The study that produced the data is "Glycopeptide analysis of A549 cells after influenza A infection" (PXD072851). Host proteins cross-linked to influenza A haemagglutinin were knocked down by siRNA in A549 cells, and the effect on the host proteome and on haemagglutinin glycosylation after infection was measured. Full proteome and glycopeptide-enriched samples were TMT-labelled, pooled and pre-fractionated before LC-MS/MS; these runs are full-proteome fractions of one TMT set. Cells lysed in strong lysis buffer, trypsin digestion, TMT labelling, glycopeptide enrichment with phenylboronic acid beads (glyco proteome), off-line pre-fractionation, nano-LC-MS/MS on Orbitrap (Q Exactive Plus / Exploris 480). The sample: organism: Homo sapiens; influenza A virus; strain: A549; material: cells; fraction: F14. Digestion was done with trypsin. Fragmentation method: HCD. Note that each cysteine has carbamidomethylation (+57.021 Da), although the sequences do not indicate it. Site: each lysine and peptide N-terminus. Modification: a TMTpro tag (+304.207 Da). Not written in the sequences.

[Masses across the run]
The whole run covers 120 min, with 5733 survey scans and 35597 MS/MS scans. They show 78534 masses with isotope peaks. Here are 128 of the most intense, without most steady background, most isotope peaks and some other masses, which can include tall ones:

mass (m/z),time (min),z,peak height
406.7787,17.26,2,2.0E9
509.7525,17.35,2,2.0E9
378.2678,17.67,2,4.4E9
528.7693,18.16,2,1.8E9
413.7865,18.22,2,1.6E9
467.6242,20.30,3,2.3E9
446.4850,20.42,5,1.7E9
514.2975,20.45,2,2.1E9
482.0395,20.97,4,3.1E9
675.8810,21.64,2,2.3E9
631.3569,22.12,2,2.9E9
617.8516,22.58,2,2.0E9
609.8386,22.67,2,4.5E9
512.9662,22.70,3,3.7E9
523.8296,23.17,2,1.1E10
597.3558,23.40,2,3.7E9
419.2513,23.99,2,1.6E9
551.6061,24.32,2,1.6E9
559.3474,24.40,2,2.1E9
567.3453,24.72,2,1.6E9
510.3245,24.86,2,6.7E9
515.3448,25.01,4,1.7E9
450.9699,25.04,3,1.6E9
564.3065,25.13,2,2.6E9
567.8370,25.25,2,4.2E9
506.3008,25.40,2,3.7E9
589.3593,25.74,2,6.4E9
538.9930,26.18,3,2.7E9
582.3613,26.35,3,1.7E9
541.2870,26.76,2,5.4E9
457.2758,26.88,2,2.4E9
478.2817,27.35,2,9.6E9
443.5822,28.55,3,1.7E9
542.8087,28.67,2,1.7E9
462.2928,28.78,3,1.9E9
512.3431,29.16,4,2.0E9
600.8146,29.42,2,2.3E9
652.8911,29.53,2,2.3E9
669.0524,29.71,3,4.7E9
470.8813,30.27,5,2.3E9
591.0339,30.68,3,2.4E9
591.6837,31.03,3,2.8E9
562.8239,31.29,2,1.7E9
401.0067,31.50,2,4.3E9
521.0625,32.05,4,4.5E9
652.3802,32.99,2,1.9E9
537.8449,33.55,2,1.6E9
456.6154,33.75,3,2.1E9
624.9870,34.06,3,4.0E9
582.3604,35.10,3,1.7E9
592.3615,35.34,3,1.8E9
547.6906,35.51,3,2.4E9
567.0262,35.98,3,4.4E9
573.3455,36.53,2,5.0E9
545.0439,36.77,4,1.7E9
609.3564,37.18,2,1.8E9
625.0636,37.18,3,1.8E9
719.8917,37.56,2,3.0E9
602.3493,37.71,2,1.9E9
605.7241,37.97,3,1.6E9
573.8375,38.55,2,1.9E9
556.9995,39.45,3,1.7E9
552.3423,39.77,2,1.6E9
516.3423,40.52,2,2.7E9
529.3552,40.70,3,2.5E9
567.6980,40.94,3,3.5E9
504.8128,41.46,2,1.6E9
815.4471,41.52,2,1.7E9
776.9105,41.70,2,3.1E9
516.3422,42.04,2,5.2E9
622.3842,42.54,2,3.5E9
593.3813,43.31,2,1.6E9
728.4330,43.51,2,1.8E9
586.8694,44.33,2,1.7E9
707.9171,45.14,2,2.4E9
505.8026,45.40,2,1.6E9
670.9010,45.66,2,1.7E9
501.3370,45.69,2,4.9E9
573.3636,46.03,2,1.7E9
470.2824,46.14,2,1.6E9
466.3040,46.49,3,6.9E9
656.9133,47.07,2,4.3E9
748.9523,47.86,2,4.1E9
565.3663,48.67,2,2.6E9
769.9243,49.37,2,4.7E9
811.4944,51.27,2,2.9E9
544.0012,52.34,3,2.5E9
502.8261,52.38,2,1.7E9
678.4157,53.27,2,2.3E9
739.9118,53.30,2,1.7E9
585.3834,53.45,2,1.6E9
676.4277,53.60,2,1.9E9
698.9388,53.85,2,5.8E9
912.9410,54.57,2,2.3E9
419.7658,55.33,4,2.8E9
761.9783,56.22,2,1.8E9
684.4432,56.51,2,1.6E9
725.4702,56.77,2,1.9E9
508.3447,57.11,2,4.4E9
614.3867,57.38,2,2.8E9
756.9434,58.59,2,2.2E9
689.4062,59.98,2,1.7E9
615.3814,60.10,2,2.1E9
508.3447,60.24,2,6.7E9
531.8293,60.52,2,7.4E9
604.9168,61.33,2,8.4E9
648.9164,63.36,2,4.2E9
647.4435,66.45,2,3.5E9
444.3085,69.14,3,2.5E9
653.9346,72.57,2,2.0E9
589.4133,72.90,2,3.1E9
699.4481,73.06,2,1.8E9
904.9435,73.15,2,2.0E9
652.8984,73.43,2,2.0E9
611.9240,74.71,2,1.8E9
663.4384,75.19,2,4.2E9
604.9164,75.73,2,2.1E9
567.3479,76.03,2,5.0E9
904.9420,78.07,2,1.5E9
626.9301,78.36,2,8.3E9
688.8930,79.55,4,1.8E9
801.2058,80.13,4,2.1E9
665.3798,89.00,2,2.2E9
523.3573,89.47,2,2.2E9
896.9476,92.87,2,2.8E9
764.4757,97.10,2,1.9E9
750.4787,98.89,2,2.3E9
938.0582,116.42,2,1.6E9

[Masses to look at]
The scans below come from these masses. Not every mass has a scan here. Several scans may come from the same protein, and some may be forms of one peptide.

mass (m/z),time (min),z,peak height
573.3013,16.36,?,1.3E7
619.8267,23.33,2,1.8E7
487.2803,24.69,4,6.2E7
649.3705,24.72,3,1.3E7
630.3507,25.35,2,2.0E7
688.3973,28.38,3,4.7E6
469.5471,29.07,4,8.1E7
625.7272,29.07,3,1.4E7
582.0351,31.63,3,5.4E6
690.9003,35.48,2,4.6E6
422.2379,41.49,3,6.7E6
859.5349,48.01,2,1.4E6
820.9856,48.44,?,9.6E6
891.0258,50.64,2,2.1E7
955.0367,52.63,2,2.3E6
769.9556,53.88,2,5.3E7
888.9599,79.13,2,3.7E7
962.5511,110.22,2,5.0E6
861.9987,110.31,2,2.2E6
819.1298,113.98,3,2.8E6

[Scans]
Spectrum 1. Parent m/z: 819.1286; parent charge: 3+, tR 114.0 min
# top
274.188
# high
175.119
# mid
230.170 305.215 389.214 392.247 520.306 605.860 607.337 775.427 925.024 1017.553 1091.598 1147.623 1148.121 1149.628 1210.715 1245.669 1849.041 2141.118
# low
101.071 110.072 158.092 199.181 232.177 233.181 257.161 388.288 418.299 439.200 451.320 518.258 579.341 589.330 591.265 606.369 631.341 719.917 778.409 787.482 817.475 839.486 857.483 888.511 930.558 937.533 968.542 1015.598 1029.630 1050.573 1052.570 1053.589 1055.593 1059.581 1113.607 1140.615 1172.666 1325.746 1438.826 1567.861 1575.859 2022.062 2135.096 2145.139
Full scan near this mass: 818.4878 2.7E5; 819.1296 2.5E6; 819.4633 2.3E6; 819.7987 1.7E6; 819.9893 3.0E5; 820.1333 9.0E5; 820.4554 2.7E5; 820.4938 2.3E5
Fragment ions:
175.119 → y1 +R
274.188 → y2 +V
389.214 → y3 +D
518.258 → y4 +E
631.341 → y5 +L
778.409 → y6 +F
1210.715 → y7 +K
605.860 → y7++
1325.746 → y8 +D
1438.826 → y9 +L
719.917 → y9++
1567.861 → y10 +E
1849.041 → y13 +PAL
925.024 → y13++
968.542 → y14++ +S
392.247 → b1 +S
520.306 → b2 +Q
607.337 → b3 +S
775.427 → b5 +PA
888.511 → b6 +L
1017.553 → b7 +E
1245.669 → b9 +LD
839.486 → b10++ +K
1091.598 → b14++
158.092 → y1-NH3
257.161 → y2-NH3
589.330 → b3-H2O
1113.607 → b8-NH3
579.341 → a3
101.071 → immonium Q
305.215 → intact tag
Top hit: SQSPALELDKFLEDVR
Confidence: confident
Other contenders: none
From: Nuclear receptor-binding protein (NRBP1, Q9UHY1)

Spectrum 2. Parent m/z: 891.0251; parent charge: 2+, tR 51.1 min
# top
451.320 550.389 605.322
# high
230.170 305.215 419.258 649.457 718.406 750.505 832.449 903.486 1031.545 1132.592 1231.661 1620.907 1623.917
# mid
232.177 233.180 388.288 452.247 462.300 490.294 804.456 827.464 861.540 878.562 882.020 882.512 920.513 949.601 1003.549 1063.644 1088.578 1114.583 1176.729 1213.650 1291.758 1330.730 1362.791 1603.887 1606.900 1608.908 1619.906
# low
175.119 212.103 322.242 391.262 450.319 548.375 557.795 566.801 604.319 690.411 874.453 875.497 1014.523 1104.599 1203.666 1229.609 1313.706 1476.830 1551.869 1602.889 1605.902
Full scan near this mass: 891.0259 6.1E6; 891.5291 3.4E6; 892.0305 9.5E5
Fragment ions:
451.320 → y1 +K
550.389 → y2 +V
649.457 → y3 +V
750.505 → y4 +T
878.562 → y5 +Q
949.601 → y6 +A
1063.644 → y7 +N
1176.729 → y8 +L
1291.758 → y9 +D
1362.791 → y10 +A
419.258 → b1 +N
490.294 → b2 +A
605.322 → b3 +D
718.406 → b4 +L
832.449 → b5 +N
903.486 → b6 +A
1031.545 → b7 +Q
1132.592 → b8 +T
1231.661 → b9 +V
1330.730 → b10 +V
861.540 → y5-NH3
1014.523 → b7-NH3
1114.583 → b8-H2O
1213.650 → b9-H2O
1313.706 → b10-NH3
391.262 → a1
462.300 → a2
690.411 → a4
804.456 → a5
875.497 → a6
1003.549 → a7
1104.599 → a8
1203.666 → a9
882.020 → precursor-H2O++
882.512 → precursor-NH3++
305.215 → intact tag
Top hit: NADLNAQTVVK
Confidence: confident
Other contenders: none
From: Protein PRRC2C (PRRC2C, Q9Y520)

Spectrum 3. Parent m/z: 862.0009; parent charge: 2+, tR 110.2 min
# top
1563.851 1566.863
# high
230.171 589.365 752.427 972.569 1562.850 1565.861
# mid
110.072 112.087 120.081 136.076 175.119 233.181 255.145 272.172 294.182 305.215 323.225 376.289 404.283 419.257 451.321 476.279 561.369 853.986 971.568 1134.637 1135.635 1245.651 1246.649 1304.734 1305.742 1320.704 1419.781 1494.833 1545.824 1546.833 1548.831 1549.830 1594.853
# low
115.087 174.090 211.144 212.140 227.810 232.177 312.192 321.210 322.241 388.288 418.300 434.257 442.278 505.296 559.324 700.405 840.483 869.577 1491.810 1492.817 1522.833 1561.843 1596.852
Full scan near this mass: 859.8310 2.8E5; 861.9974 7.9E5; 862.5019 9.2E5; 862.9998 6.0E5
Fragment ions:
175.119 → y1 +R
272.172 → y2 +P
442.278 → y4 +GL
971.568 → y9
1304.734 → y12 +GIY
419.257 → b1 +N
476.279 → b2 +G
589.365 → b3 +I
752.427 → b4 +Y
255.145 → y2-NH3
561.369 → a3
294.182 → int. PLT-H2O
312.192 → int. PLT
112.087 → immonium R-NH3
120.081 → immonium F
136.076 → immonium Y
305.215 → intact tag
972.569 → y9 iso1
Top hit: NGIYPLTAFGLPR
Confidence: confident
Other contenders: none
From: Nuclear receptor-binding protein (NRBP1, Q9UHY1)

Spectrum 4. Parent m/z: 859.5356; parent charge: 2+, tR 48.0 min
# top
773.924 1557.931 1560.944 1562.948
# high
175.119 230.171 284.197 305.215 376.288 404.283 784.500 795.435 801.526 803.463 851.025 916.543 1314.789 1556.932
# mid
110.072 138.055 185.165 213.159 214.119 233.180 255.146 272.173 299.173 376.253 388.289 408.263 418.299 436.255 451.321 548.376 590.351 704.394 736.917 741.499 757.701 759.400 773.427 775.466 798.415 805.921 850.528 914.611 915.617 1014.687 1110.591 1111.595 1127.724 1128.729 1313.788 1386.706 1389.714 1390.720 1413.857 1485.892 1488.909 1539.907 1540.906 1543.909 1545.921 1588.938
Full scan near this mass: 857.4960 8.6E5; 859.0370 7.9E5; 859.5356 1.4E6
Fragment ions:
175.119 → y1 +R
801.526 → y4 +PPK
914.611 → y5 +L
1127.724 → y7 +NV
1313.788 → y9 +GE
404.283 → b1 +V
590.351 → b3 +GE
704.394 → b4 +N
803.463 → b5 +V
916.543 → b6 +L
784.500 → y4-NH3
376.288 → a1
775.466 → a5
850.528 → precursor-NH3++
305.215 → intact tag
851.025 → precursor-NH3++ iso1
915.617 → y5 iso1
1128.729 → y7 iso1
1314.789 → y9 iso1
Top hit: VGENVLPPKR selected as M+1
Confidence: probable
Other contenders: none
From: Protein PRRC2C (PRRC2C, Q9Y520)

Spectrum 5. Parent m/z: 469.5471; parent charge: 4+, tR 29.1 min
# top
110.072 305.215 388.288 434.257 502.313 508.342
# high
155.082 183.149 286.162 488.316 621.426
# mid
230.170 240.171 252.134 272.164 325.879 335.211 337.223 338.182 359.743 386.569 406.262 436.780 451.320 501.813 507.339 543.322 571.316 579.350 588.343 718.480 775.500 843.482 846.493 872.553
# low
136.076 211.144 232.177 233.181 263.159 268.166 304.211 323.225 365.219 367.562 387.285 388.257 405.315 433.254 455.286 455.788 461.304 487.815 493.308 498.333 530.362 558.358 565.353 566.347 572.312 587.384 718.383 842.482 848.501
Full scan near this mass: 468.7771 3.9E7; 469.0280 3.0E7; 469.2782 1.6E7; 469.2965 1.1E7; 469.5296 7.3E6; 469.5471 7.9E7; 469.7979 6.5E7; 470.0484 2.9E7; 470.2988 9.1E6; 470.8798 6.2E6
Fragment ions:
451.320 → y1 +K
508.342 → y2 +G
621.426 → y3 +I
718.480 → y4 +P
359.743 → y4++
775.500 → y5 +G
388.257 → y5++
872.553 → y6 +P
436.780 → y6++
434.257 → b1 +E
571.316 → b2 +H
286.162 → b2++
502.313 → b3++ +K
335.211 → b3+++
367.562 → b4+++ +P
579.350 → b5++ +G
386.569 → b5+++
493.308 → b3-H2O++
406.262 → a1
543.322 → a2
155.082 → int. PG
183.149 → int. PI-CO
211.144 → int. PI
252.134 → int. PGP
268.166 → int. GPI
365.219 → int. PGPI
530.362 → int. KP
587.384 → int. KPG
110.072 → immonium H
305.215 → intact tag
Top hit: EHKPGPIGK
Confidence: confident
Other contenders: none
From: Protein PRRC2C (PRRC2C, Q9Y520)

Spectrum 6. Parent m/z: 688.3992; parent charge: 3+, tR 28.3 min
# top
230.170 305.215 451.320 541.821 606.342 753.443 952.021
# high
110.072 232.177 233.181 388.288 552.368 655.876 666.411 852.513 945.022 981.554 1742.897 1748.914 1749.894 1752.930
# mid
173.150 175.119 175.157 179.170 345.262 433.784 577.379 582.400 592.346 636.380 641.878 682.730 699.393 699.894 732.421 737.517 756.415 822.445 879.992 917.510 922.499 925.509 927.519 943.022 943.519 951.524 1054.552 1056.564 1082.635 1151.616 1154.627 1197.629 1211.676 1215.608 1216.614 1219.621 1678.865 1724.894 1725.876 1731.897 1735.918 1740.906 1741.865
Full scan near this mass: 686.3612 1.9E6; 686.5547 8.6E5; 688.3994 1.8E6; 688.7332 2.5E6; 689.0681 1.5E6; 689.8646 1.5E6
Fragment ions:
451.320 → y1 +K
552.368 → y2 +T
666.411 → y3 +N
753.443 → y4 +S
852.513 → y5 +V
981.554 → y6 +E
1197.629 → y8 +TD
737.517 → b1 +K
433.784 → b2++ +E
1082.635 → b4 +TD
541.821 → b4++
1211.676 → b5 +E
606.342 → b5++
655.876 → b6++ +V
699.393 → b7++ +S
756.415 → b8++ +N
305.215 → intact tag
699.894 → b7++ iso1
Top hit: KETDEVSNTK
Confidence: confident
Other contenders: none
From: Protein PRRC2C (PRRC2C, Q9Y520)

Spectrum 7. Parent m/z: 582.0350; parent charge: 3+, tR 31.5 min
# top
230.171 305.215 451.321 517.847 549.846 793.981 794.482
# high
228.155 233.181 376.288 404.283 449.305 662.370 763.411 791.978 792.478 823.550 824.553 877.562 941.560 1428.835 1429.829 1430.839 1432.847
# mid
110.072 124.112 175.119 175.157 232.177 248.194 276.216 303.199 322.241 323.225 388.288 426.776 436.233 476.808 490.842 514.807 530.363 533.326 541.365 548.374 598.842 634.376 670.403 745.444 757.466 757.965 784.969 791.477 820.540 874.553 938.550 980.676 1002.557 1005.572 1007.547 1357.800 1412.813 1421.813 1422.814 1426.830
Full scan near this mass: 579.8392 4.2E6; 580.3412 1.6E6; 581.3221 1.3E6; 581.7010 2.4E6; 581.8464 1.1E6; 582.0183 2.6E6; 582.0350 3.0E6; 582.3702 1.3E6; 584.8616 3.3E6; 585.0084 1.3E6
Fragment ions:
451.321 → y1 +K
980.676 → y3 +PK
490.842 → y3++
541.365 → y4++ +T
670.403 → y6++ +EE
404.283 → b1 +V
533.326 → b2 +E
662.370 → b3 +E
763.411 → b4 +T
376.288 → a1
634.376 → a3
305.215 → intact tag
Top hit: VEETPKK selected as M+1
Confidence: probable
Other contenders: none
From: Cyclin-K (CCNK, O75909)

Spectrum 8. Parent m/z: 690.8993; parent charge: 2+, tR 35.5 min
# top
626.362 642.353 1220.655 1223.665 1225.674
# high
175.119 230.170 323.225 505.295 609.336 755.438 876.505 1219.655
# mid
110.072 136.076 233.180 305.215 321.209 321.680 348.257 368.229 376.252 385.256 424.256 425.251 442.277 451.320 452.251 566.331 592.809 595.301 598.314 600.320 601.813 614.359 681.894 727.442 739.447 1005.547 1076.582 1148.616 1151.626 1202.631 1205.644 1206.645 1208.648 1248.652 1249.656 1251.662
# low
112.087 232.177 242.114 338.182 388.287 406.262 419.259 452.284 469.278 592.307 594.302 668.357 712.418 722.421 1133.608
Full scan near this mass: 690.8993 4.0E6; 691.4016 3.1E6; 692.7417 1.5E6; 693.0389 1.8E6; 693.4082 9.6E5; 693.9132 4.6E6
Fragment ions:
175.119 → y1 +R
385.256 → y3 +PL
442.277 → y4 +G
626.362 → y6 +PS
739.447 → y7 +I
876.505 → y8 +H
1005.547 → y9 +E
376.252 → b1 +A
505.295 → b2 +E
642.353 → b3 +H
755.438 → b4 +I
368.229 → y3-NH3
425.251 → y4-NH3
609.336 → y6-NH3
722.421 → y7-NH3
348.257 → a1
614.359 → a3
727.442 → a4
681.894 → precursor-H2O++
242.114 → int. PSG
452.251 → int. PSGPL
110.072 → immonium H
112.087 → immonium R-NH3
305.215 → intact tag
Top hit: AEHIPSGPLR
Confidence: confident
Other contenders: none
From: Protein PRRC2C (PRRC2C, Q9Y520)

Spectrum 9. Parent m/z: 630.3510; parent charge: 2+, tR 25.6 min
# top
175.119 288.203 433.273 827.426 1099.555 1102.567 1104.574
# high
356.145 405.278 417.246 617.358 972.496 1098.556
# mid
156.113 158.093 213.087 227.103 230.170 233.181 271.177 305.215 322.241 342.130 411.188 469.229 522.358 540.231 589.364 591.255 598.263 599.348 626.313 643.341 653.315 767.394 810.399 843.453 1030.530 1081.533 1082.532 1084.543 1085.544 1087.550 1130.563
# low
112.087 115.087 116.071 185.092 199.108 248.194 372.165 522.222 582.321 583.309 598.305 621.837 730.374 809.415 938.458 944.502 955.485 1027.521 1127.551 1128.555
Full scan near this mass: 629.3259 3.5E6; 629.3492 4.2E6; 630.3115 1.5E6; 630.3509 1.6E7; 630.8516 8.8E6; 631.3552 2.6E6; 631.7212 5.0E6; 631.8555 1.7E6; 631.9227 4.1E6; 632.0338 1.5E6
Fragment ions:
175.119 → y1 +R
288.203 → y2 +I
417.246 → y3 +E
643.341 → y5 +PE
730.374 → y6 +S
827.426 → y7 +P
433.273 → b1 +Q
617.358 → b3 +PS
843.453 → b5 +PE
972.496 → b6 +E
158.093 → y1-NH3
271.177 → y2-NH3
626.313 → y5-NH3
809.415 → y7-H2O
810.399 → y7-NH3
599.348 → b3-H2O
405.278 → a1
589.364 → a3
944.502 → a6
621.837 → precursor-NH3++
185.092 → int. PS
199.108 → int. PE-CO
227.103 → int. PE
356.145 → int. PEE
411.188 → int. PSPE
469.229 → int. PEEI
540.231 → int. PSPEE
653.315 → int. PSPEEI
112.087 → immonium R-NH3
305.215 → intact tag
Top hit: QPSPEEIR
Confidence: confident
Other contenders: none
From: Protein PRRC2C (PRRC2C, Q9Y520)

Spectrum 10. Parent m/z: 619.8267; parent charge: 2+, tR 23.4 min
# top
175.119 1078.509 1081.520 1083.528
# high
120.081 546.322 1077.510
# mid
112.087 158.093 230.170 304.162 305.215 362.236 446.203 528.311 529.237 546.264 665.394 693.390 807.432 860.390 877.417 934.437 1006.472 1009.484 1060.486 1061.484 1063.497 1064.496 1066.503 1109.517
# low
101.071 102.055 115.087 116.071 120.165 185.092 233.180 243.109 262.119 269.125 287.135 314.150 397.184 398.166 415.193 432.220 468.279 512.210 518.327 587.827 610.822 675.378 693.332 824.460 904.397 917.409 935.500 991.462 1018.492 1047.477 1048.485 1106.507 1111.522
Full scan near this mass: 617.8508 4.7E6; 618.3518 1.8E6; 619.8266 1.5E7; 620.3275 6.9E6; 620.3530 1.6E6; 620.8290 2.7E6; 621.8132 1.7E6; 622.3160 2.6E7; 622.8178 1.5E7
Fragment ions:
175.119 → y1 +R
304.162 → y2 +E
432.220 → y3 +Q
546.264 → y4 +N
693.332 → y5 +F
877.417 → y7 +PS
362.236 → b1 +G
546.322 → b3 +PS
693.390 → b4 +F
807.432 → b5 +N
935.500 → b6 +Q
158.093 → y1-NH3
287.135 → y2-NH3
415.193 → y3-NH3
529.237 → y4-NH3
860.390 → y7-NH3
528.311 → b3-H2O
675.378 → b4-H2O
518.327 → a3
665.394 → a4
610.822 → precursor-H2O++
446.203 → int. PSFN
101.071 → immonium Q
102.055 → immonium E
112.087 → immonium R-NH3
120.081 → immonium F
305.215 → intact tag
Top hit: GPSFNQER
Confidence: confident
Other contenders: none
From: Protein PRRC2C (PRRC2C, Q9Y520)

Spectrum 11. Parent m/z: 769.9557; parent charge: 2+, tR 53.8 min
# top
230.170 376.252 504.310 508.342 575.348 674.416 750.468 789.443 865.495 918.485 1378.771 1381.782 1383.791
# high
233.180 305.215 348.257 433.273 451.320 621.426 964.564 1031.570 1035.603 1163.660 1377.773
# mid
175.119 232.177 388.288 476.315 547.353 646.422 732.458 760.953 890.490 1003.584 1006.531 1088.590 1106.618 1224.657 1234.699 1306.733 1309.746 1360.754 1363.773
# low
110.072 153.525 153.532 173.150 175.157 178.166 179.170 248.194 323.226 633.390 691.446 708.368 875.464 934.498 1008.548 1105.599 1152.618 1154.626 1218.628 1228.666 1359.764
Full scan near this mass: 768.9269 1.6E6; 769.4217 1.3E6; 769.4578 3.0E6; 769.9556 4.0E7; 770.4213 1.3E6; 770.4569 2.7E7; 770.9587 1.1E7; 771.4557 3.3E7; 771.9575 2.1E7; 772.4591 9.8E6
Fragment ions:
451.320 → y1 +K
508.342 → y2 +G
621.426 → y3 +L
750.468 → y4 +E
865.495 → y5 +D
964.564 → y6 +V
1035.603 → y7 +A
1163.660 → y9 +GA
376.252 → b1 +A
433.273 → b2 +G
504.310 → b3 +A
575.348 → b4 +A
674.416 → b5 +V
789.443 → b6 +D
918.485 → b7 +E
1031.570 → b8 +L
1088.590 → b9 +G
732.458 → y4-H2O
348.257 → a1
476.315 → a3
547.353 → a4
646.422 → a5
890.490 → a7
760.953 → precursor-H2O++
305.215 → intact tag
Top hit: AGAAVDELGK
Confidence: confident
Other contenders: none
From: Phosphatidylethanolamine-binding protein 1 (PEBP1, P30086)

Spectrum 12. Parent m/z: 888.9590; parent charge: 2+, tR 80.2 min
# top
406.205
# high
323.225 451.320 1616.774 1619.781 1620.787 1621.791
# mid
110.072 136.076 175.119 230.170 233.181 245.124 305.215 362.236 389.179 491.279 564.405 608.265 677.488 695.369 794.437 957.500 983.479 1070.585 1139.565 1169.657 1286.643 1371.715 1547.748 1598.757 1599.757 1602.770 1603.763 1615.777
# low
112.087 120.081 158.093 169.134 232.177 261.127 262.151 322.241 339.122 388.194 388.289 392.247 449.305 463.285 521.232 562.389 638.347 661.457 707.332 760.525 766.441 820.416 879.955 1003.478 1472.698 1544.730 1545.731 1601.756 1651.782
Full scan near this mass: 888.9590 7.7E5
Fragment ions:
175.119 → y1 +R
262.151 → y2 +S
406.205 → y4 +GS
521.232 → y5 +D
608.265 → y6 +S
707.332 → y7 +V
820.416 → y8 +L
983.479 → y9 +Y
1139.565 → y11 +GV
1286.643 → y12 +F
362.236 → b1 +G
491.279 → b2 +E
638.347 → b3 +F
695.369 → b4 +G
794.437 → b5 +V
957.500 → b6 +Y
1070.585 → b7 +L
1169.657 → b8 +V
1371.715 → b10 +SD
158.093 → y1-NH3
245.124 → y2-NH3
388.194 → y4-H2O
389.179 → y4-NH3
463.285 → a2
766.441 → a5
879.955 → precursor-H2O++
112.087 → immonium R-NH3
120.081 → immonium F
136.076 → immonium Y
305.215 → intact tag
Top hit: GEFGVYLVSDGSSR
Confidence: confident
Other contenders: none
From: NADH dehydrogenase [ubiquinone] iron-sulfur protein 2, mitochondrial (NDUFS2, O75306)

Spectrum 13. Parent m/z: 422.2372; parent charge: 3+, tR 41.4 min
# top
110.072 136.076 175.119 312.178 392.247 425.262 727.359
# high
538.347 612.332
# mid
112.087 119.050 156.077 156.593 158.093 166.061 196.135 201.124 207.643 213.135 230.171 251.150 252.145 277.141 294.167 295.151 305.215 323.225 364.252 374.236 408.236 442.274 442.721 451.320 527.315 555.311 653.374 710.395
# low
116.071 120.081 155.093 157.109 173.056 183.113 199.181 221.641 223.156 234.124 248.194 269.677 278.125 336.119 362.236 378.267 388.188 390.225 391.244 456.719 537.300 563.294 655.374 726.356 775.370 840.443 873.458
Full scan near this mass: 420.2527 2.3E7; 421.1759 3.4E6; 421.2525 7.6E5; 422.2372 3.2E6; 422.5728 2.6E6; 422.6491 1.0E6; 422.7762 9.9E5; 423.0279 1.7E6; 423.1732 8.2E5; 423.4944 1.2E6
Fragment ions:
175.119 → y1 +R
312.178 → y2 +H
156.593 → y2++
425.262 → y3 +L
213.135 → y3++
538.347 → y4 +I
269.677 → y4++
653.374 → y5 +D
710.395 → y6 +G
873.458 → y7 +Y
392.247 → b1 +S
555.311 → b2 +Y
612.332 → b3 +G
727.359 → b4 +D
840.443 → b5 +I
157.109 → y1-H2O
158.093 → y1-NH3
294.167 → y2-H2O
295.151 → y2-NH3
408.236 → y3-NH3
537.300 → b2-H2O
364.252 → a1
527.315 → a2
173.056 → int. GD
223.156 → int. LH-CO
251.150 → int. LH
336.119 → int. YGD
110.072 → immonium H
112.087 → immonium R-NH3
136.076 → immonium Y
305.215 → intact tag
Top hit: SYGDILHR
Confidence: confident
Other contenders: none
From: Integrator complex subunit 10 (INTS10, Q9NVR2)

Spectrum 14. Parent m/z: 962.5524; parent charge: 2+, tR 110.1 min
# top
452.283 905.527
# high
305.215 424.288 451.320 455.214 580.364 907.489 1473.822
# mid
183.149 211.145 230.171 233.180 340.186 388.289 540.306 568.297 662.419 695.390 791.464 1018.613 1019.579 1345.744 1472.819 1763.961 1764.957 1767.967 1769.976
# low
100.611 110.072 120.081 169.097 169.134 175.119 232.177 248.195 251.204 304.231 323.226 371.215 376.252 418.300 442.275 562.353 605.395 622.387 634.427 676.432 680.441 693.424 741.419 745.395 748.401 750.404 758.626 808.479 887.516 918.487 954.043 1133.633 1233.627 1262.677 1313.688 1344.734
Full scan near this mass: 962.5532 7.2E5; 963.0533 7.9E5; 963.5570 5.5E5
Fragment ions:
451.320 → y1 +K
580.364 → y2 +E
695.390 → y3 +D
808.479 → y4 +L
905.527 → y5 +P
1018.613 → y6 +I
1133.633 → y7 +D
1262.677 → y8 +E
1472.819 → y10 +PL
452.283 → b1 +F
662.419 → b3 +PL
791.464 → b4 +E
1019.579 → b6 +DI
1344.734 → b9 +PLD
562.353 → y2-H2O
887.516 → y5-H2O
424.288 → a1
634.427 → a3
954.043 → precursor-NH3++
183.149 → int. PL-CO
211.145 → int. PL
340.186 → int. PLE
455.214 → int. PLED
568.297 → int. PLEDI
120.081 → immonium F
305.215 → intact tag
Top hit: FPLEDIPLDEK
Confidence: confident
Other contenders: none
From: 1-acyl-sn-glycerol-3-phosphate acyltransferase gamma (AGPAT3, Q9NRZ7)

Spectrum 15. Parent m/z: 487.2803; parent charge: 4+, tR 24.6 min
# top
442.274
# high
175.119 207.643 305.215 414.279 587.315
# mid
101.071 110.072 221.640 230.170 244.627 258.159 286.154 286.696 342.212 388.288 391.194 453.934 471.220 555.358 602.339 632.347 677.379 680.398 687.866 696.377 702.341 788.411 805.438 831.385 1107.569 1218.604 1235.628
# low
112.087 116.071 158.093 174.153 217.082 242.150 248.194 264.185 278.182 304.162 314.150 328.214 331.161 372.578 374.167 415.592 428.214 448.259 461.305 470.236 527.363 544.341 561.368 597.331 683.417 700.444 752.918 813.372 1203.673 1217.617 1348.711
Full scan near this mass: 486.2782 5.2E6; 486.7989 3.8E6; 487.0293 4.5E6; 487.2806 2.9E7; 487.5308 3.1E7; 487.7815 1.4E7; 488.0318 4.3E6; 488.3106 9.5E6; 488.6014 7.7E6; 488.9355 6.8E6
Fragment ions:
175.119 → y1 +R
304.162 → y2 +E
391.194 → y3 +S
244.627 → y4++ +P
587.315 → y5 +V
702.341 → y6 +D
831.385 → y7 +E
632.347 → y8++ +K
696.377 → y9++ +Q
752.918 → y10++ +I
442.274 → b1 +H
221.640 → b1++
555.358 → b2 +I
278.182 → b2++
683.417 → b3 +Q
342.212 → b3++
372.578 → b4+++ +K
415.592 → b5+++ +E
680.398 → b6++ +D
453.934 → b6+++
158.093 → y1-NH3
286.154 → y2-H2O
374.167 → y3-NH3
470.236 → y4-H2O
471.220 → y4-NH3
813.372 → y7-H2O
687.866 → y9-NH3++
414.279 → a1
527.363 → a2
217.082 → int. SE
242.150 → int. IQ
561.368 → int. QK
677.379 → int. KED
805.438 → int. QKED
101.071 → immonium Q
110.072 → immonium H
112.087 → immonium R-NH3
305.215 → intact tag
Top hit: HIQKEDVPSER
Confidence: confident
Other contenders: none
From: Alpha-S1-casein (CSN1S1, P02662, Bos taurus), a common contaminant

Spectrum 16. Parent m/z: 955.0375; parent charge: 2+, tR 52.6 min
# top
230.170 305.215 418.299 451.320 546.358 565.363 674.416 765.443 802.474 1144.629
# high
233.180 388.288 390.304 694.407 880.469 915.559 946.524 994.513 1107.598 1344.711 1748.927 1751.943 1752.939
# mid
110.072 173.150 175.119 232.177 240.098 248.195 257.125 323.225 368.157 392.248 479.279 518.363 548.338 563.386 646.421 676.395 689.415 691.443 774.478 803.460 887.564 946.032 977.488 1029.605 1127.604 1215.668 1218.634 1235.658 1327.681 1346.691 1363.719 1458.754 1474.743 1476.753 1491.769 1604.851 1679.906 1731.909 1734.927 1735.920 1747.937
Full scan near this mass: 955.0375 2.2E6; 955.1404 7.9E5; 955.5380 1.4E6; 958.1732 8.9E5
Fragment ions:
451.320 → y1 +K
565.363 → y2 +N
694.407 → y3 +E
765.443 → y4 +A
880.469 → y5 +D
994.513 → y6 +N
1107.598 → y7 +L
1235.658 → y8 +Q
1363.719 → y9 +Q
1491.769 → y10 +Q
418.299 → b1 +L
546.358 → b2 +Q
674.416 → b3 +Q
802.474 → b4 +Q
915.559 → b5 +L
1029.605 → b6 +N
1144.629 → b7 +D
1215.668 → b8 +A
1344.711 → b9 +E
1458.754 → b10 +N
548.338 → y2-NH3
676.395 → y3-H2O
977.488 → y6-NH3
1218.634 → y8-NH3
1346.691 → y9-NH3
1474.743 → y10-NH3
1127.604 → b7-NH3
1327.681 → b9-NH3
390.304 → a1
518.363 → a2
646.421 → a3
774.478 → a4
887.564 → a5
946.032 → precursor-H2O++
946.524 → precursor-NH3++
257.125 → int. QQ
305.215 → intact tag
Top hit: LQQQLNDAENK
Confidence: confident
Other contenders: none
From: Centrosomal protein of 120 kDa (CEP120, Q8N960)

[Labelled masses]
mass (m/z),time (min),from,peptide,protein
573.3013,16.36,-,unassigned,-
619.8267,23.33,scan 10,GPSFNQER,PRRC2C
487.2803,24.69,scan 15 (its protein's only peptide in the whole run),HIQKEDVPSER,"CSN1S1 of Bos taurus, a contaminant (rests on one peptide)"
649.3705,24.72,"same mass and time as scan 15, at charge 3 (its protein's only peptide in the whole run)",HIQKEDVPSER,"CSN1S1 of Bos taurus, a contaminant (rests on one peptide)"
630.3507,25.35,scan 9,QPSPEEIR,PRRC2C
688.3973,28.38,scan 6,KETDEVSNTK,PRRC2C
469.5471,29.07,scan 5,EHKPGPIGK,PRRC2C
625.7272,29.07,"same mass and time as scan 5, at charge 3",EHKPGPIGK,PRRC2C
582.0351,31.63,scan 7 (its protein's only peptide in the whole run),VEETPKK selected as M+1,CCNK (rests on one peptide)
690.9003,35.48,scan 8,AEHIPSGPLR,PRRC2C
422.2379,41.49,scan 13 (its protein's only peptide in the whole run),SYGDILHR,INTS10 (rests on one peptide)
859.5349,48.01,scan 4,VGENVLPPKR selected as M+1,PRRC2C
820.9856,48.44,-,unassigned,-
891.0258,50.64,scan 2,NADLNAQTVVK,PRRC2C
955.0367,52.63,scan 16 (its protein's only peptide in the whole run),LQQQLNDAENK,CEP120 (rests on one peptide)
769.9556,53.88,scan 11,AGAAVDELGK,PEBP1
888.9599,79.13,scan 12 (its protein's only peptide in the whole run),GEFGVYLVSDGSSR,NDUFS2 (rests on one peptide)
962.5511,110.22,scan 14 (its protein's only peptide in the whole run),FPLEDIPLDEK,AGPAT3 (rests on one peptide)
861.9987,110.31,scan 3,NGIYPLTAFGLPR,NRBP1
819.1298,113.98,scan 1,SQSPALELDKFLEDVR,NRBP1

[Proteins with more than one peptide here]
- Scans 1 and 3: 2 peptides of Nuclear receptor-binding protein (NRBP1, Q9UHY1). These scans cover residues 383-411 of its 535 residues.
- Scans 2, 4, 5, 6, 8, 9 and 10: 7 peptides of Protein PRRC2C (PRRC2C, Q9Y520). These scans cover residues 365-374, 393-400, 498-505, 1228-1237, 1516-1536 and 2111-2119 of its 2896 residues.